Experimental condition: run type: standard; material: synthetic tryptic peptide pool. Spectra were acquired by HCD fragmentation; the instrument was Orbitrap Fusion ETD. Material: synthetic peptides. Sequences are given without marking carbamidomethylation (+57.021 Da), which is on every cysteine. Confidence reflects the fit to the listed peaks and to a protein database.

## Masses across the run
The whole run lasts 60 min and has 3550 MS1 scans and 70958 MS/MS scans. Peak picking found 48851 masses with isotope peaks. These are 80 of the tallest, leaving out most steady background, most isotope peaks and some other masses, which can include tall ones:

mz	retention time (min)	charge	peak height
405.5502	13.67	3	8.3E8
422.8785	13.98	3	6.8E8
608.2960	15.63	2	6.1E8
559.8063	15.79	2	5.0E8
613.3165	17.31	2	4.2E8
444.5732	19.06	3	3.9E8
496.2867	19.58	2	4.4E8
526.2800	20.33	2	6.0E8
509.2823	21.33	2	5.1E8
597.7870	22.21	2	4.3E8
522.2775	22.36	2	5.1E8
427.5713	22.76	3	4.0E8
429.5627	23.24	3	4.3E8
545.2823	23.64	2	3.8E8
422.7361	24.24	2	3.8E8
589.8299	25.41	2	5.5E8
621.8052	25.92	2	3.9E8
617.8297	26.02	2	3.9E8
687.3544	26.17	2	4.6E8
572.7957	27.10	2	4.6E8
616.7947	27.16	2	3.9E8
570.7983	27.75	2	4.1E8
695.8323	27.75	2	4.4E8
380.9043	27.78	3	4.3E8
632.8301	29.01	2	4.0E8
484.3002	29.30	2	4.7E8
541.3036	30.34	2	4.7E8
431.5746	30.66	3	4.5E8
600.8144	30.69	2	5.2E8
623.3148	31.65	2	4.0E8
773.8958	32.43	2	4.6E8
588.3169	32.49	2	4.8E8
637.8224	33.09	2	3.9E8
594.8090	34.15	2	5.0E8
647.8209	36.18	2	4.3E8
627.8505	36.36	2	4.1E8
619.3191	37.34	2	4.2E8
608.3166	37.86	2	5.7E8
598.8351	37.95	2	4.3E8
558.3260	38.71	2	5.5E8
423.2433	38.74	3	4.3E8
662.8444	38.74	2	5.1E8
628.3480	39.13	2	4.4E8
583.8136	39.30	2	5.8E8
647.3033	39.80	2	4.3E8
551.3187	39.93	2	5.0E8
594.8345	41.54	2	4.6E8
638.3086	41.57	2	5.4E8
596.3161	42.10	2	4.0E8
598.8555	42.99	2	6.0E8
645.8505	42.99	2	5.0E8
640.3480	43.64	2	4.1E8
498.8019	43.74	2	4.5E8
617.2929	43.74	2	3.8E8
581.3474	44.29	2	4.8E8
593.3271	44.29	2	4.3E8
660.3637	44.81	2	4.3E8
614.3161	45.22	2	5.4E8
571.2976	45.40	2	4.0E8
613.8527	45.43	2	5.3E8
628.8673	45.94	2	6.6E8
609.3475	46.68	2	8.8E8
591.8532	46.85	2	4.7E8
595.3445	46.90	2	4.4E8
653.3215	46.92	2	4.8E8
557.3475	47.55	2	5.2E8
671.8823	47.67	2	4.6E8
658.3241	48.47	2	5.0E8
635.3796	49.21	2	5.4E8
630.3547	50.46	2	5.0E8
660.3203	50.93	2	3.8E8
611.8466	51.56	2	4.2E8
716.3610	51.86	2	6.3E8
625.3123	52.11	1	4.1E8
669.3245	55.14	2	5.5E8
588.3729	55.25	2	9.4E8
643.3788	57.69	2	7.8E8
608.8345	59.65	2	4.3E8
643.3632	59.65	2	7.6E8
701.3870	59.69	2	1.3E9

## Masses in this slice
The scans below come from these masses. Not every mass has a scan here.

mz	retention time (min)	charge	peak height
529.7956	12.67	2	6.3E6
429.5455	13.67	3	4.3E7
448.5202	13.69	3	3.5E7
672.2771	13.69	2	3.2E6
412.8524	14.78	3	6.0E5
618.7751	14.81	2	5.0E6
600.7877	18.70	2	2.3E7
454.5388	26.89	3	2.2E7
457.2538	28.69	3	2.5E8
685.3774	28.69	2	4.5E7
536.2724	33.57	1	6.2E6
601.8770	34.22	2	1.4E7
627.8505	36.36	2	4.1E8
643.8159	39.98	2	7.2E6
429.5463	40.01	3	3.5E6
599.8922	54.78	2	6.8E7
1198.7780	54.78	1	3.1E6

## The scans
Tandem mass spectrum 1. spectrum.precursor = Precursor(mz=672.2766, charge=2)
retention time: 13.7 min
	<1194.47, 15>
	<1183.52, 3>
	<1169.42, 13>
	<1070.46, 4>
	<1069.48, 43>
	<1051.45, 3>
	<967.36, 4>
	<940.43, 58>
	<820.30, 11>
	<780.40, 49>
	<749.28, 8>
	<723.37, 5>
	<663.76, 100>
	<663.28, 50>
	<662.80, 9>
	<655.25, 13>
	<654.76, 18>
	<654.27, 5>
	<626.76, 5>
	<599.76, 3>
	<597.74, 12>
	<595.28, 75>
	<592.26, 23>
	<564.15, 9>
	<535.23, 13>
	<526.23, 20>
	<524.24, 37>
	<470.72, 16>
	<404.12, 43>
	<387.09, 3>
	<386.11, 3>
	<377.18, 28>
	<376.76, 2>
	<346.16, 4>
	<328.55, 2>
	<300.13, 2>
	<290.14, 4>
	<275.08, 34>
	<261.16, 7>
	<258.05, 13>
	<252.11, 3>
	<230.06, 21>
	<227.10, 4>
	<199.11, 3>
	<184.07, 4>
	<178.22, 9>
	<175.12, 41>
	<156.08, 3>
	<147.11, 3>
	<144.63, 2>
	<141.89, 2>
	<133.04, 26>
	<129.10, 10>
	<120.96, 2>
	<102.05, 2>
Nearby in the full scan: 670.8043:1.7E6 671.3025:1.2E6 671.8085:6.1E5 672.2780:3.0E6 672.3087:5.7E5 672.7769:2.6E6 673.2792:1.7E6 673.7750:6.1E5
Possible identities:
1. CNECGKAFSDR (prob. 99%)
Fragment assignments:
	<1194.47, 15> [?]
	<1183.52, 3> [y10]
	<1169.42, 13> [b10]
	<1070.46, 4> [?]
	<1069.48, 43> [y9]
	<1051.45, 3> [y9-H2O]
	<967.36, 4> [b8]
	<940.43, 58> [y8]
	<820.30, 11> [b7]
	<780.40, 49> [y7]
	<749.28, 8> [b6]
	<723.37, 5> [y6]
	<663.76, 100> [precursor-NH3 2+]
	<663.28, 50> [precursor-H2O 2+]
	<662.80, 9> [?]
	<655.25, 13> [?]
	<654.76, 18> [?]
	<654.27, 5> [?]
	<626.76, 5> [?]
	<599.76, 3> [?]
	<597.74, 12> [?]
	<595.28, 75> [y5]
	<592.26, 23> [y10 2+]
	<564.15, 9> [b4]
	<535.23, 13> [y9 2+]
	<526.23, 20> [y9-H2O 2+]
	<524.24, 37> [y4]
	<470.72, 16> [y8 2+]
	<404.12, 43> [b3]
	<387.09, 3> [b3-NH3]
	<386.11, 3> [b3-H2O]
	<377.18, 28> [y3]
	<376.76, 2> [?]
	<346.16, 4> [internal CGK]
	<328.55, 2> [?]
	<300.13, 2> [?]
	<290.14, 4> [y2]
	<275.08, 34> [b2]
	<261.16, 7> [?]
	<258.05, 13> [b2-NH3]
	<252.11, 3> [?]
	<230.06, 21> [?]
	<227.10, 4> [?]
	<199.11, 3> [?]
	<184.07, 4> [?]
	<178.22, 9> [?]
	<175.12, 41> [y1]
	<156.08, 3> [?]
	<147.11, 3> [?]
	<144.63, 2> [?]
	<141.89, 2> [?]
	<133.04, 26> [a1]
	<129.10, 10> [?]
	<120.96, 2> [?]
	<102.05, 2> [immonium E]

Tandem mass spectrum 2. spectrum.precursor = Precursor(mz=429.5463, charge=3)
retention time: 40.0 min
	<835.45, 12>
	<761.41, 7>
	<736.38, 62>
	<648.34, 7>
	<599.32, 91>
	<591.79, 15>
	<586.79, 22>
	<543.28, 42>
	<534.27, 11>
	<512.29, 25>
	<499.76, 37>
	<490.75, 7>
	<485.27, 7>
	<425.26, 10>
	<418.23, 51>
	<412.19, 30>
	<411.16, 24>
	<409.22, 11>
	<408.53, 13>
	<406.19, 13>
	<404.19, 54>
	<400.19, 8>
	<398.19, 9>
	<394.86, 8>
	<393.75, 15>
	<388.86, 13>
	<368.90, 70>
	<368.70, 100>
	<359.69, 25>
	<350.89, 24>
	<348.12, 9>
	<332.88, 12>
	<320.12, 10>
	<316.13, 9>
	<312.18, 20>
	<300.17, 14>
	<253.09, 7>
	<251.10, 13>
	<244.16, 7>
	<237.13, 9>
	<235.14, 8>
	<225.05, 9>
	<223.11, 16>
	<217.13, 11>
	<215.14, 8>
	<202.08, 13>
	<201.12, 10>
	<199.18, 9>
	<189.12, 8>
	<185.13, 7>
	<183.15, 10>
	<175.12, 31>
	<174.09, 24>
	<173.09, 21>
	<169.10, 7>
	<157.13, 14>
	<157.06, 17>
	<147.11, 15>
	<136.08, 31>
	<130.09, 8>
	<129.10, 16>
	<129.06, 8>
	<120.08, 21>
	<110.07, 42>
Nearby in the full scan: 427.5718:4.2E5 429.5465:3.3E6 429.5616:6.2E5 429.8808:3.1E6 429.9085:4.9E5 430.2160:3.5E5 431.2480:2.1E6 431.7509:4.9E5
Possible identities:
1. NSSYVHSSLHR (prob. 99%)
Fragment assignments:
	<835.45, 12> [y7]
	<761.41, 7> [?]
	<736.38, 62> [y6]
	<648.34, 7> [?]
	<599.32, 91> [y5]
	<591.79, 15> [?]
	<586.79, 22> [y10 2+]
	<543.28, 42> [y9 2+]
	<534.27, 11> [y9-H2O 2+]
	<512.29, 25> [y4]
	<499.76, 37> [y8 2+]
	<490.75, 7> [?]
	<485.27, 7> [?]
	<425.26, 10> [y3]
	<418.23, 51> [y7 2+]
	<412.19, 30> [?]
	<411.16, 24> [?]
	<409.22, 11> [y7-H2O 2+]
	<408.53, 13> [?]
	<406.19, 13> [?]
	<404.19, 54> [?]
	<400.19, 8> [?]
	<398.19, 9> [?]
	<394.86, 8> [?]
	<393.75, 15> [?]
	<388.86, 13> [?]
	<368.90, 70> [?]
	<368.70, 100> [y6 2+]
	<359.69, 25> [y6-H2O 2+]
	<350.89, 24> [?]
	<348.12, 9> [?]
	<332.88, 12> [?]
	<320.12, 10> [?]
	<316.13, 9> [?]
	<312.18, 20> [y2]
	<300.17, 14> [y5 2+]
	<253.09, 7> [?]
	<251.10, 13> [internal SY]
	<244.16, 7> [?]
	<237.13, 9> [internal VH]
	<235.14, 8> [?]
	<225.05, 9> [?]
	<223.11, 16> [internal SY-CO]
	<217.13, 11> [?]
	<215.14, 8> [?]
	<202.08, 13> [b2]
	<201.12, 10> [internal SL]
	<199.18, 9> [?]
	<189.12, 8> [?]
	<185.13, 7> [?]
	<183.15, 10> [?]
	<175.12, 31> [y1]
	<174.09, 24> [a2]
	<173.09, 21> [?]
	<169.10, 7> [?]
	<157.13, 14> [?]
	<157.06, 17> [?]
	<147.11, 15> [?]
	<136.08, 31> [immonium Y]
	<130.09, 8> [?]
	<129.10, 16> [?]
	<129.06, 8> [?]
	<120.08, 21> [?]
	<110.07, 42> [immonium H]

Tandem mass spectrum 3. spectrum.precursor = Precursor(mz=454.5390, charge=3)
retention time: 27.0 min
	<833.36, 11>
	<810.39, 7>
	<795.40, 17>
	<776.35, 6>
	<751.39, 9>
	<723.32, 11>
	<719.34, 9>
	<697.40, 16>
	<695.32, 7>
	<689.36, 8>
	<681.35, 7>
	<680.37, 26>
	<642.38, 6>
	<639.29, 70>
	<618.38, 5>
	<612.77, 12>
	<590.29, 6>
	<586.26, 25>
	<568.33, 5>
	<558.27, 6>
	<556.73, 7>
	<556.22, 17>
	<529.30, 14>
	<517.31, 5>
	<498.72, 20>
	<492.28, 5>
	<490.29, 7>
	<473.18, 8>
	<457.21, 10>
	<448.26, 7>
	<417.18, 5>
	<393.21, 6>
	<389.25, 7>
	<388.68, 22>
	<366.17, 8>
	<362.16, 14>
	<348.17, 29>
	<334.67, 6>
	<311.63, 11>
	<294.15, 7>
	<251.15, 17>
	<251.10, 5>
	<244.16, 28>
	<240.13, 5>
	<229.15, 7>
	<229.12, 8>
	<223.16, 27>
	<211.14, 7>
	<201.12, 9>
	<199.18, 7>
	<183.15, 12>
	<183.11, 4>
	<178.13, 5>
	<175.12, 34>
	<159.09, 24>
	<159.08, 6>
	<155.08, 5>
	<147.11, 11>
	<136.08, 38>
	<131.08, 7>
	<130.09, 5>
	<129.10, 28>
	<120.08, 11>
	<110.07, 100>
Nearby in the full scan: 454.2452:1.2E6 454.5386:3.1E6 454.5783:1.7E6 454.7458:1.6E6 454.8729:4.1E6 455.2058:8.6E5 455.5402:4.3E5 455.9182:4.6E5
Possible identities:
1. HIDYGHWYDR (prob. 65%)
2. HLDYGHWYDR (prob. 35%)
The I/L forms fit the peaks equally well.
Fragment assignments, taking the likeliest candidate:
	<833.36, 11> [y6]
	<810.39, 7> [?]
	<795.40, 17> [?]
	<776.35, 6> [y5]
	<751.39, 9> [?]
	<723.32, 11> [b6]
	<719.34, 9> [?]
	<697.40, 16> [?]
	<695.32, 7> [a6]
	<689.36, 8> [?]
	<681.35, 7> [?]
	<680.37, 26> [?]
	<642.38, 6> [?]
	<639.29, 70> [y4]
	<618.38, 5> [?]
	<612.77, 12> [y9 2+]
	<590.29, 6> [?]
	<586.26, 25> [b5]
	<568.33, 5> [?]
	<558.27, 6> [a5]
	<556.73, 7> [y8 2+ M+1]
	<556.22, 17> [y8 2+]
	<529.30, 14> [?]
	<517.31, 5> [?]
	<498.72, 20> [y7 2+]
	<492.28, 5> [?]
	<490.29, 7> [?]
	<473.18, 8> [internal DYGH]
	<457.21, 10> [?]
	<448.26, 7> [?]
	<417.18, 5> [y6 2+]
	<393.21, 6> [?]
	<389.25, 7> [?]
	<388.68, 22> [y5 2+]
	<366.17, 8> [b3]
	<362.16, 14> [b6 2+]
	<348.17, 29> [b3-H2O]
	<334.67, 6> [?]
	<311.63, 11> [y4-NH3 2+]
	<294.15, 7> [?]
	<251.15, 17> [b2]
	<251.10, 5> [?]
	<244.16, 28> [?]
	<240.13, 5> [?]
	<229.15, 7> [?]
	<229.12, 8> [internal ID]
	<223.16, 27> [a2]
	<211.14, 7> [?]
	<201.12, 9> [internal ID-CO]
	<199.18, 7> [?]
	<183.15, 12> [?]
	<183.11, 4> [?]
	<178.13, 5> [?]
	<175.12, 34> [y1]
	<159.09, 24> [immonium W]
	<159.08, 6> [?]
	<155.08, 5> [?]
	<147.11, 11> [?]
	<136.08, 38> [immonium Y]
	<131.08, 7> [?]
	<130.09, 5> [?]
	<129.10, 28> [?]
	<120.08, 11> [?]
	<110.07, 100> [immonium H]

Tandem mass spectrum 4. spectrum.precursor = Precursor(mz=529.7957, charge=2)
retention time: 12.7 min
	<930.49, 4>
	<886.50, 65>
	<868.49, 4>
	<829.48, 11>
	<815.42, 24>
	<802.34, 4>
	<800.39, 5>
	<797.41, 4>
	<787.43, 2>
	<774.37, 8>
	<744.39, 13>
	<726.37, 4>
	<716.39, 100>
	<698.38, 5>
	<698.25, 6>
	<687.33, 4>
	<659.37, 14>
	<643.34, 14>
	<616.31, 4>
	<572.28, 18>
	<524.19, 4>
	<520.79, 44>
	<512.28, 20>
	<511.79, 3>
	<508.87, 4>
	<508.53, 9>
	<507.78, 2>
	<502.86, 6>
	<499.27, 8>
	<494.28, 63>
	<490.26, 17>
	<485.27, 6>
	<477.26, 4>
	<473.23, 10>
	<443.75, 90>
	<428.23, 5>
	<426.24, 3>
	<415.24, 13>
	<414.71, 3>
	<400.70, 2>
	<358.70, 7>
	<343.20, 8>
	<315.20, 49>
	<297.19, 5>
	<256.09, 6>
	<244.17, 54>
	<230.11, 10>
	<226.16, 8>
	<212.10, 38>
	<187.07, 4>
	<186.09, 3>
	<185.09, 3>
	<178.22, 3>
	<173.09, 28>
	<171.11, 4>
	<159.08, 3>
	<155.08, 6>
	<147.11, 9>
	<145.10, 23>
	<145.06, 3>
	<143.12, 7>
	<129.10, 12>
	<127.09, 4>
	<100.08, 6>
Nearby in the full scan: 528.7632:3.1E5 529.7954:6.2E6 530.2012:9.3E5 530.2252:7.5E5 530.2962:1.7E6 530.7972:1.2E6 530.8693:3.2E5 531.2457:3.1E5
Possible identities:
1. ATGLGSKEAPK (prob. 99%)
Fragment assignments:
	<930.49, 4> [?]
	<886.50, 65> [y9]
	<868.49, 4> [y9-H2O]
	<829.48, 11> [y8]
	<815.42, 24> [b9]
	<802.34, 4> [?]
	<800.39, 5> [?]
	<797.41, 4> [b9-H2O]
	<787.43, 2> [a9]
	<774.37, 8> [?]
	<744.39, 13> [b8]
	<726.37, 4> [b8-H2O]
	<716.39, 100> [y7]
	<698.38, 5> [y7-H2O]
	<698.25, 6> [?]
	<687.33, 4> [?]
	<659.37, 14> [y6]
	<643.34, 14> [?]
	<616.31, 4> [?]
	<572.28, 18> [?]
	<524.19, 4> [?]
	<520.79, 44> [precursor-H2O 2+]
	<512.28, 20> [?]
	<511.79, 3> [?]
	<508.87, 4> [?]
	<508.53, 9> [?]
	<507.78, 2> [?]
	<502.86, 6> [?]
	<499.27, 8> [?]
	<494.28, 63> [y10 2+]
	<490.26, 17> [?]
	<485.27, 6> [y10-H2O 2+]
	<477.26, 4> [?]
	<473.23, 10> [?]
	<443.75, 90> [y9 2+]
	<428.23, 5> [?]
	<426.24, 3> [y4-H2O]
	<415.24, 13> [y8 2+]
	<414.71, 3> [?]
	<400.70, 2> [?]
	<358.70, 7> [y7 2+]
	<343.20, 8> [b4]
	<315.20, 49> [y3]
	<297.19, 5> [y3-H2O]
	<256.09, 6> [?]
	<244.17, 54> [y2]
	<230.11, 10> [b3]
	<226.16, 8> [y2-H2O]
	<212.10, 38> [b3-H2O]
	<187.07, 4> [?]
	<186.09, 3> [?]
	<185.09, 3> [?]
	<178.22, 3> [?]
	<173.09, 28> [b2]
	<171.11, 4> [internal GL]
	<159.08, 3> [internal TG]
	<155.08, 6> [b2-H2O]
	<147.11, 9> [y1]
	<145.10, 23> [a2]
	<145.06, 3> [internal GS]
	<143.12, 7> [internal GL-CO]
	<129.10, 12> [y1-H2O]
	<127.09, 4> [?]
	<100.08, 6> [?]

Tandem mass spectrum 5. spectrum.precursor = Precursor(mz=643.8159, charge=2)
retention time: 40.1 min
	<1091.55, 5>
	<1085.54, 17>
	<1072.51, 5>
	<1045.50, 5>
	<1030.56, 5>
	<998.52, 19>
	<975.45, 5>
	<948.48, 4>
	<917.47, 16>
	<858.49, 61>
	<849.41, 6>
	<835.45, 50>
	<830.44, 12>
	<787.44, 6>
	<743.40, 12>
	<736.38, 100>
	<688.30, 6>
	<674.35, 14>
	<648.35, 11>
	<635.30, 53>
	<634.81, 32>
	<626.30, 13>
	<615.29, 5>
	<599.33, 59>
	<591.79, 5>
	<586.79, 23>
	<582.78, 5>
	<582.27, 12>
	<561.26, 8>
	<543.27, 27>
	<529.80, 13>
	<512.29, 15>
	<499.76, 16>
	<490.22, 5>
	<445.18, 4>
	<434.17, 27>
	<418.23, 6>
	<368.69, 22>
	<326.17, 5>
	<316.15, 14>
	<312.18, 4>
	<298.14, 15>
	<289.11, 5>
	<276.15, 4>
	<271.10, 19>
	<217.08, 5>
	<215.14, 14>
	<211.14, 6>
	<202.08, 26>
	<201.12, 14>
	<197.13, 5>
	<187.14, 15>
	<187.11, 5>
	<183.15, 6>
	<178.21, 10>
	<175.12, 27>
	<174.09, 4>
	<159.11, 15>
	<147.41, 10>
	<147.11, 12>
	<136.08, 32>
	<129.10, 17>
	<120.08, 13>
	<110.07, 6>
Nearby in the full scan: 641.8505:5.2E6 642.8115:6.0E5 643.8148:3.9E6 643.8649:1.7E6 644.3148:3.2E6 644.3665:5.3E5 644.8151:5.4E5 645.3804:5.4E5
The same neutral mass as scan 2, at another charge and at about the same time. Shared peaks include that scan's y5, y6, y6 2+, y7, y7 2+, y8 2+, y9 2+ and y10 2+.
Possible identities:
1. NSSYVHSSLHR (prob. 99%)
Fragment assignments:
	<1091.55, 5> [?]
	<1085.54, 17> [y9]
	<1072.51, 5> [?]
	<1045.50, 5> [?]
	<1030.56, 5> [?]
	<998.52, 19> [y8]
	<975.45, 5> [b9]
	<948.48, 4> [?]
	<917.47, 16> [?]
	<858.49, 61> [?]
	<849.41, 6> [?]
	<835.45, 50> [y7]
	<830.44, 12> [?]
	<787.44, 6> [?]
	<743.40, 12> [?]
	<736.38, 100> [y6]
	<688.30, 6> [b6]
	<674.35, 14> [?]
	<648.35, 11> [?]
	<635.30, 53> [precursor-NH3 2+]
	<634.81, 32> [precursor-H2O 2+]
	<626.30, 13> [?]
	<615.29, 5> [?]
	<599.33, 59> [y5]
	<591.79, 5> [?]
	<586.79, 23> [y10 2+]
	<582.78, 5> [?]
	<582.27, 12> [?]
	<561.26, 8> [?]
	<543.27, 27> [y9 2+]
	<529.80, 13> [?]
	<512.29, 15> [y4]
	<499.76, 16> [y8 2+]
	<490.22, 5> [?]
	<445.18, 4> [?]
	<434.17, 27> [b4-H2O]
	<418.23, 6> [y7 2+]
	<368.69, 22> [y6 2+]
	<326.17, 5> [?]
	<316.15, 14> [?]
	<312.18, 4> [y2]
	<298.14, 15> [?]
	<289.11, 5> [b3]
	<276.15, 4> [?]
	<271.10, 19> [b3-H2O]
	<217.08, 5> [?]
	<215.14, 14> [?]
	<211.14, 6> [?]
	<202.08, 26> [b2]
	<201.12, 14> [internal SL]
	<197.13, 5> [?]
	<187.14, 15> [?]
	<187.11, 5> [?]
	<183.15, 6> [?]
	<178.21, 10> [?]
	<175.12, 27> [y1]
	<174.09, 4> [a2]
	<159.11, 15> [?]
	<147.41, 10> [?]
	<147.11, 12> [?]
	<136.08, 32> [immonium Y]
	<129.10, 17> [?]
	<120.08, 13> [?]
	<110.07, 6> [immonium H]

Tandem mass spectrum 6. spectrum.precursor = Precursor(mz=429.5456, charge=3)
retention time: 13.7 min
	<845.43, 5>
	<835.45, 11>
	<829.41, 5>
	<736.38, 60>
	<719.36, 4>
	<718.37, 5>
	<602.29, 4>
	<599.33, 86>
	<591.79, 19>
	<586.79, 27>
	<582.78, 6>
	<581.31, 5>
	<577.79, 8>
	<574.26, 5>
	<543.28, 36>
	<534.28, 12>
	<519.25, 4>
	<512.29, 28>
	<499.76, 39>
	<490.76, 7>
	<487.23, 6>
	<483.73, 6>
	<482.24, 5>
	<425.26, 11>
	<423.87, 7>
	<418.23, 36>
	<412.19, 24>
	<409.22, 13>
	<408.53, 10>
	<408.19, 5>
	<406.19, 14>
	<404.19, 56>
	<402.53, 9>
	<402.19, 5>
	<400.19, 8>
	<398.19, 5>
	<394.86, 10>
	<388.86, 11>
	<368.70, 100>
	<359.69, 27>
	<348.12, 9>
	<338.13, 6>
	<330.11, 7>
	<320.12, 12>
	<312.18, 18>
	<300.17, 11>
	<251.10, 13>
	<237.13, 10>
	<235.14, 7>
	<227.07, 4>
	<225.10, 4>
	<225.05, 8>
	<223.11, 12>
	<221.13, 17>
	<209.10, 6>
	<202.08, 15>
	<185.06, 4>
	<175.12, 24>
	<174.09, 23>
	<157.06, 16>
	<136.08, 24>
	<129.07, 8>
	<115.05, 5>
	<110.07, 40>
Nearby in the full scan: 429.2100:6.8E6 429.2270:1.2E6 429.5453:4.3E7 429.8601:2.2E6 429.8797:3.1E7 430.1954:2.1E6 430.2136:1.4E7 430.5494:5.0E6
Same precursor as scan 2, but 26 min earlier. Recurring here: that scan's y5 2+, y6, y6 2+, y7, y7 2+, y8 2+, y9 2+ and y10 2+.
Possible identities:
1. NSSYVHSSLHR (prob. 99%)
Fragment assignments:
	<845.43, 5> [?]
	<835.45, 11> [y7]
	<829.41, 5> [?]
	<736.38, 60> [y6]
	<719.36, 4> [y6-NH3]
	<718.37, 5> [y6-H2O]
	<602.29, 4> [?]
	<599.33, 86> [y5]
	<591.79, 19> [?]
	<586.79, 27> [y10 2+]
	<582.78, 6> [?]
	<581.31, 5> [y5-H2O]
	<577.79, 8> [y10-H2O 2+]
	<574.26, 5> [?]
	<543.28, 36> [y9 2+]
	<534.28, 12> [y9-H2O 2+]
	<519.25, 4> [?]
	<512.29, 28> [y4]
	<499.76, 39> [y8 2+]
	<490.76, 7> [y8-H2O 2+]
	<487.23, 6> [internal SYVH]
	<483.73, 6> [?]
	<482.24, 5> [?]
	<425.26, 11> [y3]
	<423.87, 7> [precursor-NH3 3+]
	<418.23, 36> [y7 2+]
	<412.19, 24> [?]
	<409.22, 13> [y7-H2O 2+]
	<408.53, 10> [?]
	<408.19, 5> [?]
	<406.19, 14> [?]
	<404.19, 56> [?]
	<402.53, 9> [?]
	<402.19, 5> [?]
	<400.19, 8> [internal YVH]
	<398.19, 5> [?]
	<394.86, 10> [?]
	<388.86, 11> [?]
	<368.70, 100> [y6 2+]
	<359.69, 27> [y6-H2O 2+]
	<348.12, 9> [?]
	<338.13, 6> [internal SSY]
	<330.11, 7> [?]
	<320.12, 12> [internal SSY-H2O]
	<312.18, 18> [y2]
	<300.17, 11> [y5 2+]
	<251.10, 13> [internal SY]
	<237.13, 10> [internal VH]
	<235.14, 7> [?]
	<227.07, 4> [?]
	<225.10, 4> [internal HS]
	<225.05, 8> [?]
	<223.11, 12> [internal SY-CO]
	<221.13, 17> [?]
	<209.10, 6> [?]
	<202.08, 15> [b2]
	<185.06, 4> [b2-NH3]
	<175.12, 24> [y1]
	<174.09, 23> [a2]
	<157.06, 16> [?]
	<136.08, 24> [immonium Y]
	<129.07, 8> [?]
	<115.05, 5> [?]
	<110.07, 40> [immonium H]

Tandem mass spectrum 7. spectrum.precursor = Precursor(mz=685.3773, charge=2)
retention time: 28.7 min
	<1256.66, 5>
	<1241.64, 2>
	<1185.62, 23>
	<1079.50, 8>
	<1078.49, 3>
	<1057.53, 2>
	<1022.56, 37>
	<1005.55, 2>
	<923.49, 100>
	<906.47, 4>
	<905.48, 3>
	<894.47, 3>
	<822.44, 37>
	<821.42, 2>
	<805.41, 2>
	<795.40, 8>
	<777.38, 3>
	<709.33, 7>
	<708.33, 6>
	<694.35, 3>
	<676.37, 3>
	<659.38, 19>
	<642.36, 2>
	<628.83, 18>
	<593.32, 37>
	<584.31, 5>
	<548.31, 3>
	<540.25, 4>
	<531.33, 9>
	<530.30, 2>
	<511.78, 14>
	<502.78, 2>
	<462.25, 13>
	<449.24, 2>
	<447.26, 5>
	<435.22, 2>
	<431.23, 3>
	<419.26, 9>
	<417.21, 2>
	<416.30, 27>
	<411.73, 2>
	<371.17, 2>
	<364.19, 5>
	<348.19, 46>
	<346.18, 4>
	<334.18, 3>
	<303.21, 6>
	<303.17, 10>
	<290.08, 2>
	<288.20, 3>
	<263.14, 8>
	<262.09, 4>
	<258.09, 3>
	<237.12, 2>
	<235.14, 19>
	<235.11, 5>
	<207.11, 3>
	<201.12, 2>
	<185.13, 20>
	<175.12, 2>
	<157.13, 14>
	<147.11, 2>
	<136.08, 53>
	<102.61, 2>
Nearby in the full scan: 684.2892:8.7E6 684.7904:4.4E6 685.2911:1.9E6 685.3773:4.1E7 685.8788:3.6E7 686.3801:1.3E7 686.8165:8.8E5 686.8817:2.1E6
Possible identities:
1. LAYVTYQDIRK (prob. 99%)
Fragment assignments:
	<1256.66, 5> [y10]
	<1241.64, 2> [?]
	<1185.62, 23> [y9]
	<1079.50, 8> [?]
	<1078.49, 3> [?]
	<1057.53, 2> [?]
	<1022.56, 37> [y8]
	<1005.55, 2> [?]
	<923.49, 100> [y7]
	<906.47, 4> [y7-NH3]
	<905.48, 3> [y7-H2O]
	<894.47, 3> [?]
	<822.44, 37> [y6]
	<821.42, 2> [b7-H2O]
	<805.41, 2> [y6-NH3]
	<795.40, 8> [?]
	<777.38, 3> [?]
	<709.33, 7> [?]
	<708.33, 6> [?]
	<694.35, 3> [?]
	<676.37, 3> [precursor-H2O 2+]
	<659.38, 19> [y5]
	<642.36, 2> [y5-NH3]
	<628.83, 18> [y10 2+]
	<593.32, 37> [y9 2+]
	<584.31, 5> [y9-H2O 2+]
	<548.31, 3> [b5]
	<540.25, 4> [?]
	<531.33, 9> [y4]
	<530.30, 2> [b5-H2O]
	<511.78, 14> [y8 2+]
	<502.78, 2> [y8-H2O 2+]
	<462.25, 13> [y7 2+]
	<449.24, 2> [?]
	<447.26, 5> [b4]
	<435.22, 2> [internal AYVT]
	<431.23, 3> [?]
	<419.26, 9> [a4]
	<417.21, 2> [?]
	<416.30, 27> [y3]
	<411.73, 2> [y6 2+]
	<371.17, 2> [?]
	<364.19, 5> [internal YVT]
	<348.19, 46> [b3]
	<346.18, 4> [internal YVT-H2O]
	<334.18, 3> [internal AYV]
	<303.21, 6> [y2]
	<303.17, 10> [?]
	<290.08, 2> [?]
	<288.20, 3> [?]
	<263.14, 8> [internal YV]
	<262.09, 4> [?]
	<258.09, 3> [?]
	<237.12, 2> [?]
	<235.14, 19> [internal YV-CO]
	<235.11, 5> [internal AY]
	<207.11, 3> [internal AY-CO]
	<201.12, 2> [internal VT]
	<185.13, 20> [b2]
	<175.12, 2> [?]
	<157.13, 14> [a2]
	<147.11, 2> [y1]
	<136.08, 53> [immonium Y]
	<102.61, 2> [?]

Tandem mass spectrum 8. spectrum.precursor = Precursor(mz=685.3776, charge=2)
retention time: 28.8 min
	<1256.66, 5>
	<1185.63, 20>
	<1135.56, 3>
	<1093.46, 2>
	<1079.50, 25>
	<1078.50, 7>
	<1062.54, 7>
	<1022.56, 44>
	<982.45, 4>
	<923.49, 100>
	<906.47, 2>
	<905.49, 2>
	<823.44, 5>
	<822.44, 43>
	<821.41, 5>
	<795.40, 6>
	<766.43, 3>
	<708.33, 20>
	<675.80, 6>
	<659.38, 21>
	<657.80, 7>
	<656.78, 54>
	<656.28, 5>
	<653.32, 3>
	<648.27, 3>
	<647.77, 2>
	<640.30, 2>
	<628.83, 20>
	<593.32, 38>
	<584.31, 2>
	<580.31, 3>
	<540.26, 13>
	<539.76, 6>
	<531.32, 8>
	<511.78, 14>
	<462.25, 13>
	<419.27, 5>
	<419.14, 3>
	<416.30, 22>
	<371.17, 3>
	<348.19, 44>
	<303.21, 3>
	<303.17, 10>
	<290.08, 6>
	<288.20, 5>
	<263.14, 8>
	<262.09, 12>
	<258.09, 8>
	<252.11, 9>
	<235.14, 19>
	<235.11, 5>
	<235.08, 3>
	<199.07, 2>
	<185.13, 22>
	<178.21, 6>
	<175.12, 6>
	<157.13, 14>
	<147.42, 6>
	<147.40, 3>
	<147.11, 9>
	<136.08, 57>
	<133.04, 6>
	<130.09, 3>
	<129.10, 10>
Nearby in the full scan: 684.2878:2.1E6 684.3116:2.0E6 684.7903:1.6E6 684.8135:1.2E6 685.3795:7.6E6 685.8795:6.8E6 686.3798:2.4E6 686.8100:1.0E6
The same precursor as scan 7 and at about the same time. The peaks in common include that scan's y7, y7 2+, y8, y8 2+, y9, y9 2+, y10 and y10 2+.
Possible identities:
1. LAYVTYQDIRK (prob. 99%)
Fragment assignments:
	<1256.66, 5> [y10]
	<1185.63, 20> [y9]
	<1135.56, 3> [?]
	<1093.46, 2> [?]
	<1079.50, 25> [?]
	<1078.50, 7> [?]
	<1062.54, 7> [?]
	<1022.56, 44> [y8]
	<982.45, 4> [?]
	<923.49, 100> [y7]
	<906.47, 2> [y7-NH3]
	<905.49, 2> [y7-H2O]
	<823.44, 5> [y6 M+1]
	<822.44, 43> [y6]
	<821.41, 5> [?]
	<795.40, 6> [?]
	<766.43, 3> [?]
	<708.33, 20> [?]
	<675.80, 6> [?]
	<659.38, 21> [y5]
	<657.80, 7> [?]
	<656.78, 54> [?]
	<656.28, 5> [?]
	<653.32, 3> [?]
	<648.27, 3> [?]
	<647.77, 2> [?]
	<640.30, 2> [?]
	<628.83, 20> [y10 2+]
	<593.32, 38> [y9 2+]
	<584.31, 2> [y9-H2O 2+]
	<580.31, 3> [?]
	<540.26, 13> [?]
	<539.76, 6> [?]
	<531.32, 8> [y4]
	<511.78, 14> [y8 2+]
	<462.25, 13> [y7 2+]
	<419.27, 5> [?]
	<419.14, 3> [?]
	<416.30, 22> [y3]
	<371.17, 3> [?]
	<348.19, 44> [b3]
	<303.21, 3> [y2]
	<303.17, 10> [?]
	<290.08, 6> [?]
	<288.20, 5> [?]
	<263.14, 8> [internal YV]
	<262.09, 12> [?]
	<258.09, 8> [?]
	<252.11, 9> [?]
	<235.14, 19> [internal YV-CO]
	<235.11, 5> [internal AY]
	<235.08, 3> [?]
	<199.07, 2> [?]
	<185.13, 22> [b2]
	<178.21, 6> [?]
	<175.12, 6> [?]
	<157.13, 14> [a2]
	<147.42, 6> [?]
	<147.40, 3> [?]
	<147.11, 9> [y1]
	<136.08, 57> [immonium Y]
	<133.04, 6> [?]
	<130.09, 3> [y1-NH3]
	<129.10, 10> [y1-H2O]

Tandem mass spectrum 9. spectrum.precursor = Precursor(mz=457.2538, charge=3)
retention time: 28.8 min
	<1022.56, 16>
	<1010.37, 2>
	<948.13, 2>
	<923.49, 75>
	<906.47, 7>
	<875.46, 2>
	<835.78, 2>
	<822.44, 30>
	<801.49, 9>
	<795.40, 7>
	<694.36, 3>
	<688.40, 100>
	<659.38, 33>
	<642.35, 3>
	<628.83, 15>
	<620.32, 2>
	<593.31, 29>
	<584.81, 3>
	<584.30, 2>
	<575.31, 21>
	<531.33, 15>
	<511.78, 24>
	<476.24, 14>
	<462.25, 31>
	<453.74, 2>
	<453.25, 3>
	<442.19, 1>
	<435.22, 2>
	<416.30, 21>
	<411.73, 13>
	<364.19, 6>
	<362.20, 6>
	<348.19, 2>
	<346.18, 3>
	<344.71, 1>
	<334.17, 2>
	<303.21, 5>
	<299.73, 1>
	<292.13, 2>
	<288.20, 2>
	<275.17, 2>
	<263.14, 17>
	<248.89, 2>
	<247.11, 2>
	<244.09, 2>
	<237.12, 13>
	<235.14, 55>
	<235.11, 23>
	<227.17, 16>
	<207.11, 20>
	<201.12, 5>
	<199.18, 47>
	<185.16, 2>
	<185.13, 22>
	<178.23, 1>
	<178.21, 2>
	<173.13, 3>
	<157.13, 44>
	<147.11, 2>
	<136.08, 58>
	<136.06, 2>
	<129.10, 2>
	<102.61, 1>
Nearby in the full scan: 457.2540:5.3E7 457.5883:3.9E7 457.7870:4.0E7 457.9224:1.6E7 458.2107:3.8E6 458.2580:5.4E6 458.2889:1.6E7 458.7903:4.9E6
Same neutral mass as scan 7, in a different charge state and at about the same time. Shared peaks include scan 7's y6, y6 2+, y7, y7 2+, y8, y8 2+, y9 2+ and y10 2+.
Possible identities:
1. LAYVTYQDIRK (prob. 99%)
Fragment assignments:
	<1022.56, 16> [y8]
	<1010.37, 2> [?]
	<948.13, 2> [?]
	<923.49, 75> [y7]
	<906.47, 7> [y7-NH3]
	<875.46, 2> [?]
	<835.78, 2> [?]
	<822.44, 30> [y6]
	<801.49, 9> [?]
	<795.40, 7> [?]
	<694.36, 3> [?]
	<688.40, 100> [?]
	<659.38, 33> [y5]
	<642.35, 3> [y5-NH3]
	<628.83, 15> [y10 2+]
	<620.32, 2> [y10-NH3 2+]
	<593.31, 29> [y9 2+]
	<584.81, 3> [y9-NH3 2+]
	<584.30, 2> [?]
	<575.31, 21> [?]
	<531.33, 15> [y4]
	<511.78, 24> [y8 2+]
	<476.24, 14> [?]
	<462.25, 31> [y7 2+]
	<453.74, 2> [y7-NH3 2+]
	<453.25, 3> [y7-H2O 2+]
	<442.19, 1> [?]
	<435.22, 2> [internal AYVT]
	<416.30, 21> [y3]
	<411.73, 13> [y6 2+]
	<364.19, 6> [internal YVT]
	<362.20, 6> [?]
	<348.19, 2> [b3]
	<346.18, 3> [internal YVT-H2O]
	<344.71, 1> [?]
	<334.17, 2> [internal AYV]
	<303.21, 5> [y2]
	<299.73, 1> [?]
	<292.13, 2> [internal YQ]
	<288.20, 2> [?]
	<275.17, 2> [?]
	<263.14, 17> [internal YV]
	<248.89, 2> [?]
	<247.11, 2> [?]
	<244.09, 2> [internal QD]
	<237.12, 13> [?]
	<235.14, 55> [internal YV-CO]
	<235.11, 23> [internal AY]
	<227.17, 16> [?]
	<207.11, 20> [internal AY-CO]
	<201.12, 5> [internal VT]
	<199.18, 47> [?]
	<185.16, 2> [?]
	<185.13, 22> [b2]
	<178.23, 1> [?]
	<178.21, 2> [?]
	<173.13, 3> [internal VT-CO]
	<157.13, 44> [a2]
	<147.11, 2> [y1]
	<136.08, 58> [immonium Y]
	<136.06, 2> [?]
	<129.10, 2> [y1-H2O]
	<102.61, 1> [?]

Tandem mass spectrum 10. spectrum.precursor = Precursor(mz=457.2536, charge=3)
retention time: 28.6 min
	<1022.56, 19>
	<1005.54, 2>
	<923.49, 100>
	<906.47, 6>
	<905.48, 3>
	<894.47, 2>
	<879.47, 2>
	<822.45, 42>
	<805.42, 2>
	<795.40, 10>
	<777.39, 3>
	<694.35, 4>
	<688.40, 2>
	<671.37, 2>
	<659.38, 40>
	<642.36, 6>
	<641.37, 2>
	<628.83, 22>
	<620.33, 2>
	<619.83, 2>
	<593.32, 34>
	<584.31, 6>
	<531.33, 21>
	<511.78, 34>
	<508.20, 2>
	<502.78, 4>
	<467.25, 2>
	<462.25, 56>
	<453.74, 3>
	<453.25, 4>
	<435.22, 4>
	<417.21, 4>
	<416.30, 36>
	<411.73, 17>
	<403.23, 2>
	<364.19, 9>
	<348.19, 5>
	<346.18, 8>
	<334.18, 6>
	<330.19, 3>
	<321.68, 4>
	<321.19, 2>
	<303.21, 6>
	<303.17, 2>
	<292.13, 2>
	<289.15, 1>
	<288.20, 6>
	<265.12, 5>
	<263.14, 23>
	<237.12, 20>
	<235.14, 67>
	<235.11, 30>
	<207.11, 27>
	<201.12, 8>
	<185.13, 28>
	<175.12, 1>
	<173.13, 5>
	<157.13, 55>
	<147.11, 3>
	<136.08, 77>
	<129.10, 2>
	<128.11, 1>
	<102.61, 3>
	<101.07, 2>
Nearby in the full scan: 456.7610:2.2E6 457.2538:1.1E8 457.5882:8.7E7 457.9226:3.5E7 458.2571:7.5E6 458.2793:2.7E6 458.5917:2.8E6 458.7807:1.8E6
Same precursor as scan 9 and at about the same time. The peaks in common include scan 9's y6, y6 2+, y7, y7 2+, y8, y8 2+, y9 2+ and y10 2+.
Possible identities:
1. LAYVTYQDIRK (prob. 99%)
Fragment assignments:
	<1022.56, 19> [y8]
	<1005.54, 2> [y8-NH3]
	<923.49, 100> [y7]
	<906.47, 6> [y7-NH3]
	<905.48, 3> [y7-H2O]
	<894.47, 2> [?]
	<879.47, 2> [?]
	<822.45, 42> [y6]
	<805.42, 2> [y6-NH3]
	<795.40, 10> [?]
	<777.39, 3> [?]
	<694.35, 4> [?]
	<688.40, 2> [?]
	<671.37, 2> [?]
	<659.38, 40> [y5]
	<642.36, 6> [y5-NH3]
	<641.37, 2> [y5-H2O]
	<628.83, 22> [y10 2+]
	<620.33, 2> [y10-NH3 2+]
	<619.83, 2> [y10-H2O 2+]
	<593.32, 34> [y9 2+]
	<584.31, 6> [y9-H2O 2+]
	<531.33, 21> [y4]
	<511.78, 34> [y8 2+]
	<508.20, 2> [internal TYQD]
	<502.78, 4> [y8-H2O 2+]
	<467.25, 2> [?]
	<462.25, 56> [y7 2+]
	<453.74, 3> [y7-NH3 2+]
	<453.25, 4> [y7-H2O 2+]
	<435.22, 4> [internal AYVT]
	<417.21, 4> [?]
	<416.30, 36> [y3]
	<411.73, 17> [y6 2+]
	<403.23, 2> [?]
	<364.19, 9> [internal YVT]
	<348.19, 5> [b3]
	<346.18, 8> [internal YVT-H2O]
	<334.18, 6> [internal AYV]
	<330.19, 3> [y5 2+]
	<321.68, 4> [y5-NH3 2+]
	<321.19, 2> [y5-H2O 2+]
	<303.21, 6> [y2]
	<303.17, 2> [?]
	<292.13, 2> [internal YQ]
	<289.15, 1> [?]
	<288.20, 6> [?]
	<265.12, 5> [internal TY]
	<263.14, 23> [internal YV]
	<237.12, 20> [internal TY-CO]
	<235.14, 67> [internal YV-CO]
	<235.11, 30> [internal AY]
	<207.11, 27> [internal AY-CO]
	<201.12, 8> [internal VT]
	<185.13, 28> [b2]
	<175.12, 1> [?]
	<173.13, 5> [internal VT-CO]
	<157.13, 55> [a2]
	<147.11, 3> [y1]
	<136.08, 77> [immonium Y]
	<129.10, 2> [y1-H2O]
	<128.11, 1> [?]
	<102.61, 3> [?]
	<101.07, 2> [immonium Q]

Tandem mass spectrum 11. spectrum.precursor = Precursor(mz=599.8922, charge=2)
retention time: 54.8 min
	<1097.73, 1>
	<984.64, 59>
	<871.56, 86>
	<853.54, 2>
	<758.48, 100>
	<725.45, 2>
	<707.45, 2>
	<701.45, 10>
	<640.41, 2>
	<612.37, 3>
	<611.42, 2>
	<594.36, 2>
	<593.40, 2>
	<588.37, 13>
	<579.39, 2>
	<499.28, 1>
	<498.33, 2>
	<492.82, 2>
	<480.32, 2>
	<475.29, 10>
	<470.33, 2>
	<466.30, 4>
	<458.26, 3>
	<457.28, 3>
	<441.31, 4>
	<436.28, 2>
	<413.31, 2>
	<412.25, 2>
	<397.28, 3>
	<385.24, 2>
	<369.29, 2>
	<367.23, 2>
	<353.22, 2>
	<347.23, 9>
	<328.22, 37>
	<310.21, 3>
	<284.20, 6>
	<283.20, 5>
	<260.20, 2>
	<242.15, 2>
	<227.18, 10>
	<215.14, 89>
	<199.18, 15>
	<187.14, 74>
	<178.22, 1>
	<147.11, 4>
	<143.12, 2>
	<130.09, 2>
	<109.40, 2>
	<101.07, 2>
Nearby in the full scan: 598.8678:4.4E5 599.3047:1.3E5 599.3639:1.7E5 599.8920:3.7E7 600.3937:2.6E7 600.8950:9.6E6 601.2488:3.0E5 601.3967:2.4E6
Possible identities:
1. TLILGLIQSIK (prob. 99%)
Fragment assignments:
	<1097.73, 1> [y10]
	<984.64, 59> [y9]
	<871.56, 86> [y8]
	<853.54, 2> [y8-H2O]
	<758.48, 100> [y7]
	<725.45, 2> [?]
	<707.45, 2> [?]
	<701.45, 10> [y6]
	<640.41, 2> [?]
	<612.37, 3> [?]
	<611.42, 2> [?]
	<594.36, 2> [?]
	<593.40, 2> [b6-H2O]
	<588.37, 13> [y5]
	<579.39, 2> [?]
	<499.28, 1> [?]
	<498.33, 2> [b5]
	<492.82, 2> [y9 2+]
	<480.32, 2> [b5-H2O]
	<475.29, 10> [y4]
	<470.33, 2> [a5]
	<466.30, 4> [?]
	<458.26, 3> [y4-NH3]
	<457.28, 3> [y4-H2O]
	<441.31, 4> [b4]
	<436.28, 2> [y8 2+]
	<413.31, 2> [a4]
	<412.25, 2> [internal GLIQ]
	<397.28, 3> [internal LILG]
	<385.24, 2> [?]
	<369.29, 2> [?]
	<367.23, 2> [?]
	<353.22, 2> [?]
	<347.23, 9> [y3]
	<328.22, 37> [b3]
	<310.21, 3> [b3-H2O]
	<284.20, 6> [internal ILG]
	<283.20, 5> [?]
	<260.20, 2> [y2]
	<242.15, 2> [internal IQ]
	<227.18, 10> [internal LI]
	<215.14, 89> [b2]
	<199.18, 15> [internal LI-CO]
	<187.14, 74> [a2]
	<178.22, 1> [?]
	<147.11, 4> [y1]
	<143.12, 2> [?]
	<130.09, 2> [y1-NH3]
	<109.40, 2> [?]
	<101.07, 2> [immonium Q]

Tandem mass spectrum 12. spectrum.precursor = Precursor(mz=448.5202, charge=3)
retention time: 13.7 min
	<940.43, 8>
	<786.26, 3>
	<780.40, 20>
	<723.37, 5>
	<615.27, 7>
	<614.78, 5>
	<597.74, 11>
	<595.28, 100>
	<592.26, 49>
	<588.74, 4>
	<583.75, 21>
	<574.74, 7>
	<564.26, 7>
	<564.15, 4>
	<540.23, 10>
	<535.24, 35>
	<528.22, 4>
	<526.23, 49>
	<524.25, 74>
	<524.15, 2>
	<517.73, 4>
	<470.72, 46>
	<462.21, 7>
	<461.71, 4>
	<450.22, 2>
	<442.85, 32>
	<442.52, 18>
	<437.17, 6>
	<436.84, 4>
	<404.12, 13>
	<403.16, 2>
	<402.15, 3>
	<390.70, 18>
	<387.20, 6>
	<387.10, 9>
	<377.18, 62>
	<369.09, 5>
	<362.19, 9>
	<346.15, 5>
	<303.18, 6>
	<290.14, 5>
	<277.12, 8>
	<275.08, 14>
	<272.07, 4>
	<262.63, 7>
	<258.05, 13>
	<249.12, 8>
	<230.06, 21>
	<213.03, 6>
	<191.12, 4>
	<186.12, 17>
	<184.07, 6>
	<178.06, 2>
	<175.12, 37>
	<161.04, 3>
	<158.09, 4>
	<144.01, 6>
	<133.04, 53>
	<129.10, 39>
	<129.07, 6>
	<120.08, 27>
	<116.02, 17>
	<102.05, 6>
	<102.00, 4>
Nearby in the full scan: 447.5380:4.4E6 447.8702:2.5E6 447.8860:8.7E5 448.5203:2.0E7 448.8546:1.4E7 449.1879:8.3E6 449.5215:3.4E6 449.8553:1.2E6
Same neutral mass as scan 1, in a different charge state and at about the same time. Recurring here: that scan's y4, y5, y6, y7, y8, y8 2+, y9 2+ and y10 2+.
Possible identities:
1. CNECGKAFSDR (prob. 99%)
Fragment assignments:
	<940.43, 8> [y8]
	<786.26, 3> [?]
	<780.40, 20> [y7]
	<723.37, 5> [y6]
	<615.27, 7> [?]
	<614.78, 5> [?]
	<597.74, 11> [?]
	<595.28, 100> [y5]
	<592.26, 49> [y10 2+]
	<588.74, 4> [?]
	<583.75, 21> [y10-NH3 2+]
	<574.74, 7> [?]
	<564.26, 7> [?]
	<564.15, 4> [b4]
	<540.23, 10> [?]
	<535.24, 35> [y9 2+]
	<528.22, 4> [?]
	<526.23, 49> [y9-H2O 2+]
	<524.25, 74> [y4]
	<524.15, 2> [?]
	<517.73, 4> [?]
	<470.72, 46> [y8 2+]
	<462.21, 7> [y8-NH3 2+]
	<461.71, 4> [y8-H2O 2+]
	<450.22, 2> [?]
	<442.85, 32> [precursor-NH3 3+]
	<442.52, 18> [precursor-H2O 3+]
	<437.17, 6> [?]
	<436.84, 4> [?]
	<404.12, 13> [b3]
	<403.16, 2> [?]
	<402.15, 3> [b7-NH3 2+]
	<390.70, 18> [y7 2+]
	<387.20, 6> [?]
	<387.10, 9> [b3-NH3]
	<377.18, 62> [y3]
	<369.09, 5> [?]
	<362.19, 9> [y6 2+]
	<346.15, 5> [internal CGK]
	<303.18, 6> [?]
	<290.14, 5> [y2]
	<277.12, 8> [?]
	<275.08, 14> [b2]
	<272.07, 4> [?]
	<262.63, 7> [y4 2+]
	<258.05, 13> [b2-NH3]
	<249.12, 8> [?]
	<230.06, 21> [?]
	<213.03, 6> [?]
	<191.12, 4> [?]
	<186.12, 17> [internal GK]
	<184.07, 6> [?]
	<178.06, 2> [?]
	<175.12, 37> [y1]
	<161.04, 3> [?]
	<158.09, 4> [y1-NH3]
	<144.01, 6> [?]
	<133.04, 53> [a1]
	<129.10, 39> [?]
	<129.07, 6> [?]
	<120.08, 27> [immonium F]
	<116.02, 17> [?]
	<102.05, 6> [immonium E]
	<102.00, 4> [?]

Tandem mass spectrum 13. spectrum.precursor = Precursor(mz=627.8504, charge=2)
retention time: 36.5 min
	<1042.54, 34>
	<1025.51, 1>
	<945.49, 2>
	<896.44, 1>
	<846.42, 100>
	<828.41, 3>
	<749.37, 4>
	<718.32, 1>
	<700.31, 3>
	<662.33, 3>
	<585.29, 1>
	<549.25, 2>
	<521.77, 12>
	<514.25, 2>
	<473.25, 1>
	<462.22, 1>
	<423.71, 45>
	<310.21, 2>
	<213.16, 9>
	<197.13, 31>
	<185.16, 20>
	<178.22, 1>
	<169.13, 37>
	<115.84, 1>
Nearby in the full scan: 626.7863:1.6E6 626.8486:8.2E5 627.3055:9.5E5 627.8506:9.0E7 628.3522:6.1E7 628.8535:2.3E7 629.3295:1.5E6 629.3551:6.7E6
Possible identities:
1. LVPVPSLSEADK (prob. 99%)
Fragment assignments:
	<1042.54, 34> [y10]
	<1025.51, 1> [y10-NH3]
	<945.49, 2> [y9]
	<896.44, 1> [?]
	<846.42, 100> [y8]
	<828.41, 3> [y8-H2O]
	<749.37, 4> [y7]
	<718.32, 1> [?]
	<700.31, 3> [?]
	<662.33, 3> [y6]
	<585.29, 1> [internal PSLSEA]
	<549.25, 2> [y5]
	<521.77, 12> [y10 2+]
	<514.25, 2> [internal PSLSE]
	<473.25, 1> [y9 2+]
	<462.22, 1> [?]
	<423.71, 45> [y8 2+]
	<310.21, 2> [b3]
	<213.16, 9> [b2]
	<197.13, 31> [internal VP]
	<185.16, 20> [a2]
	<178.22, 1> [?]
	<169.13, 37> [internal VP-CO]
	<115.84, 1> [?]

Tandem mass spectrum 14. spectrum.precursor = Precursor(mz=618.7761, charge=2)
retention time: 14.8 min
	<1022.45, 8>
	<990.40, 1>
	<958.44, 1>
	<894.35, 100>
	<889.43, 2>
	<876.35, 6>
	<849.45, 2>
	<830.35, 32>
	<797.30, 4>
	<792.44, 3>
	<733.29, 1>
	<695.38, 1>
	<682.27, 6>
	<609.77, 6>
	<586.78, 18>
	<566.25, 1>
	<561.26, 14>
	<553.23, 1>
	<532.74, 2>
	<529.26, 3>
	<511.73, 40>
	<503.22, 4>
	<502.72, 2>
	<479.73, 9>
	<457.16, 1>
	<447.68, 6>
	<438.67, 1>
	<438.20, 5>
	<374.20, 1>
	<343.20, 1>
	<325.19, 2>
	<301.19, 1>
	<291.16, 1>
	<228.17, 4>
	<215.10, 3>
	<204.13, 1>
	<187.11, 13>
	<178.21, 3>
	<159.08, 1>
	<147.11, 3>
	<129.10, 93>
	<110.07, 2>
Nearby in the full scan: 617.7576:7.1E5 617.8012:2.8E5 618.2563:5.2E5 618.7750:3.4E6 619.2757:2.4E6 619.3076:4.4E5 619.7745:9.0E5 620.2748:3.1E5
Possible identities:
1. DVKPDEDM[Oxidation]SGK (prob. 99%)
Fragment assignments:
	<1022.45, 8> [y9]
	<990.40, 1> [?]
	<958.44, 1> [y9-CH4SO]
	<894.35, 100> [y8]
	<889.43, 2> [?]
	<876.35, 6> [?]
	<849.45, 2> [?]
	<830.35, 32> [y8-CH4SO]
	<797.30, 4> [y7]
	<792.44, 3> [?]
	<733.29, 1> [y7-CH4SO]
	<695.38, 1> [?]
	<682.27, 6> [y6]
	<609.77, 6> [precursor-H2O 2+]
	<586.78, 18> [precursor-CH4SO 2+]
	<566.25, 1> [?]
	<561.26, 14> [y10 2+]
	<553.23, 1> [y5]
	<532.74, 2> [?]
	<529.26, 3> [y10-CH4SO 2+]
	<511.73, 40> [y9 2+]
	<503.22, 4> [y9-NH3 2+]
	<502.72, 2> [y9-H2O 2+]
	<479.73, 9> [y9-CH4SO 2+]
	<457.16, 1> [internal PDED]
	<447.68, 6> [y8 2+]
	<438.67, 1> [y8-H2O 2+]
	<438.20, 5> [y4]
	<374.20, 1> [y4-CH4SO]
	<343.20, 1> [b3]
	<325.19, 2> [b3-H2O]
	<301.19, 1> [?]
	<291.16, 1> [y3]
	<228.17, 4> [internal VK]
	<215.10, 3> [b2]
	<204.13, 1> [y2]
	<187.11, 13> [a2]
	<178.21, 3> [?]
	<159.08, 1> [?]
	<147.11, 3> [y1]
	<129.10, 93> [y1-H2O]
	<110.07, 2> [?]

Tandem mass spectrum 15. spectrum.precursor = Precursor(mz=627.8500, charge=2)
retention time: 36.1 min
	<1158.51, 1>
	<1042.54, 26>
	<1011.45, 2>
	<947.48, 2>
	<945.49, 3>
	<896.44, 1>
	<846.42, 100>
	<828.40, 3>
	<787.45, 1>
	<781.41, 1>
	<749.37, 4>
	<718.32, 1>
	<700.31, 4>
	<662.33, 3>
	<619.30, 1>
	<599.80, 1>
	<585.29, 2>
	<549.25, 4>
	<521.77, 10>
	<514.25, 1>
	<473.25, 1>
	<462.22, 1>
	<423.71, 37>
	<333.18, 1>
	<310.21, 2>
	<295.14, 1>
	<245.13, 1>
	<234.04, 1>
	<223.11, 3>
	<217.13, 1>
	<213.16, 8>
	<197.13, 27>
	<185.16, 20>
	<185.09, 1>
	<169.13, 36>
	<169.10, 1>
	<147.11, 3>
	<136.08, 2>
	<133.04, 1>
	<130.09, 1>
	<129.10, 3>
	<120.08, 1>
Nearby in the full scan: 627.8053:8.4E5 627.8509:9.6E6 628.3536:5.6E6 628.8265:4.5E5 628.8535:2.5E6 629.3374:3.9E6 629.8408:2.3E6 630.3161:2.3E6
The same precursor as scan 13 and at about the same time. The peaks in common include scan 13's y6, y7, y8, y8 2+, y9, y9 2+, y10 and y10 2+.
Possible identities:
1. LVPVPSLSEADK (prob. 99%)
Fragment assignments:
	<1158.51, 1> [?]
	<1042.54, 26> [y10]
	<1011.45, 2> [?]
	<947.48, 2> [?]
	<945.49, 3> [y9]
	<896.44, 1> [?]
	<846.42, 100> [y8]
	<828.40, 3> [y8-H2O]
	<787.45, 1> [?]
	<781.41, 1> [?]
	<749.37, 4> [y7]
	<718.32, 1> [?]
	<700.31, 4> [?]
	<662.33, 3> [y6]
	<619.30, 1> [?]
	<599.80, 1> [?]
	<585.29, 2> [internal PSLSEA]
	<549.25, 4> [y5]
	<521.77, 10> [y10 2+]
	<514.25, 1> [internal PSLSE]
	<473.25, 1> [y9 2+]
	<462.22, 1> [y4]
	<423.71, 37> [y8 2+]
	<333.18, 1> [y3]
	<310.21, 2> [b3]
	<295.14, 1> [?]
	<245.13, 1> [?]
	<234.04, 1> [?]
	<223.11, 3> [?]
	<217.13, 1> [?]
	<213.16, 8> [b2]
	<197.13, 27> [internal VP]
	<185.16, 20> [a2]
	<185.09, 1> [internal PS]
	<169.13, 36> [internal VP-CO]
	<169.10, 1> [?]
	<147.11, 3> [y1]
	<136.08, 2> [?]
	<133.04, 1> [?]
	<130.09, 1> [y1-NH3]
	<129.10, 3> [y1-H2O]
	<120.08, 1> [?]

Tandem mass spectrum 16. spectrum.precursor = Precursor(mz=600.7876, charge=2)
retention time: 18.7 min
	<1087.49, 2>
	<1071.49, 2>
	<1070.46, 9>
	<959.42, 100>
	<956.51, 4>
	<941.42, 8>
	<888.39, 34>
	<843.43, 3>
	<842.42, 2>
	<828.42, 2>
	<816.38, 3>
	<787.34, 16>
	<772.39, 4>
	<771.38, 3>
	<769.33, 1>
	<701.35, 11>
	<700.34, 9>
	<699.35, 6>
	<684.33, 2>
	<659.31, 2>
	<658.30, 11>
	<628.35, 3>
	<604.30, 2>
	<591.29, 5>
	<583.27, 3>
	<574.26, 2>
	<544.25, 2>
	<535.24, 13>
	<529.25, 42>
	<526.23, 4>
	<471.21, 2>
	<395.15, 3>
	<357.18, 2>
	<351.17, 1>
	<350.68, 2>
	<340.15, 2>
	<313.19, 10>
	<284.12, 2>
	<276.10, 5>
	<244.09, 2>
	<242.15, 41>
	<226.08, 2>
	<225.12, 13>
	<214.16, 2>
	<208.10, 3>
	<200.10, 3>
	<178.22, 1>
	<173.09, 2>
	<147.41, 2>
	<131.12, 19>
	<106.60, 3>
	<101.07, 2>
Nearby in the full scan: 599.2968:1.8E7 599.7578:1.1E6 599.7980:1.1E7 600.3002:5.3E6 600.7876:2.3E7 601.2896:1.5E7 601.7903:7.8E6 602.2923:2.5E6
Possible identities:
1. LQATEEPRPC (prob. 99%)
Fragment assignments:
	<1087.49, 2> [y9]
	<1071.49, 2> [?]
	<1070.46, 9> [y9-NH3]
	<959.42, 100> [y8]
	<956.51, 4> [?]
	<941.42, 8> [y8-H2O]
	<888.39, 34> [y7]
	<843.43, 3> [?]
	<842.42, 2> [?]
	<828.42, 2> [?]
	<816.38, 3> [?]
	<787.34, 16> [y6]
	<772.39, 4> [?]
	<771.38, 3> [?]
	<769.33, 1> [y6-H2O]
	<701.35, 11> [?]
	<700.34, 9> [?]
	<699.35, 6> [?]
	<684.33, 2> [?]
	<659.31, 2> [y5 M+1]
	<658.30, 11> [y5]
	<628.35, 3> [?]
	<604.30, 2> [?]
	<591.29, 5> [?]
	<583.27, 3> [?]
	<574.26, 2> [?]
	<544.25, 2> [y9 2+]
	<535.24, 13> [y9-H2O 2+]
	<529.25, 42> [y4]
	<526.23, 4> [?]
	<471.21, 2> [y8-H2O 2+]
	<395.15, 3> [?]
	<357.18, 2> [?]
	<351.17, 1> [?]
	<350.68, 2> [?]
	<340.15, 2> [?]
	<313.19, 10> [b3]
	<284.12, 2> [?]
	<276.10, 5> [y2]
	<244.09, 2> [?]
	<242.15, 41> [b2]
	<226.08, 2> [?]
	<225.12, 13> [b2-NH3]
	<214.16, 2> [a2]
	<208.10, 3> [?]
	<200.10, 3> [internal QA]
	<178.22, 1> [?]
	<173.09, 2> [internal AT]
	<147.41, 2> [?]
	<131.12, 19> [?]
	<106.60, 3> [?]
	<101.07, 2> [immonium Q]

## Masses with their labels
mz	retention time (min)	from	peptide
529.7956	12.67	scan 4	ATGLGSKEAPK
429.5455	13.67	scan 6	NSSYVHSSLHR
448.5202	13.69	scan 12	CNECGKAFSDR
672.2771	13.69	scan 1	CNECGKAFSDR
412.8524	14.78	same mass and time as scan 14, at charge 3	DVKPDEDM[Oxidation]SGK
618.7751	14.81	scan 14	DVKPDEDM[Oxidation]SGK
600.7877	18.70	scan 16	LQATEEPRPC
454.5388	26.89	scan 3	HIDYGHWYDR (I or L uncertain)
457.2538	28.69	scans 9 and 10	LAYVTYQDIRK
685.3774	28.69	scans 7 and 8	LAYVTYQDIRK
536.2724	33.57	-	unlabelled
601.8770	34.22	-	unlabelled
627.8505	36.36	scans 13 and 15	LVPVPSLSEADK
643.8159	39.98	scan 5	NSSYVHSSLHR
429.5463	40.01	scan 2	NSSYVHSSLHR
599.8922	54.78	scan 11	TLILGLIQSIK
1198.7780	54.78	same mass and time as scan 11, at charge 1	TLILGLIQSIK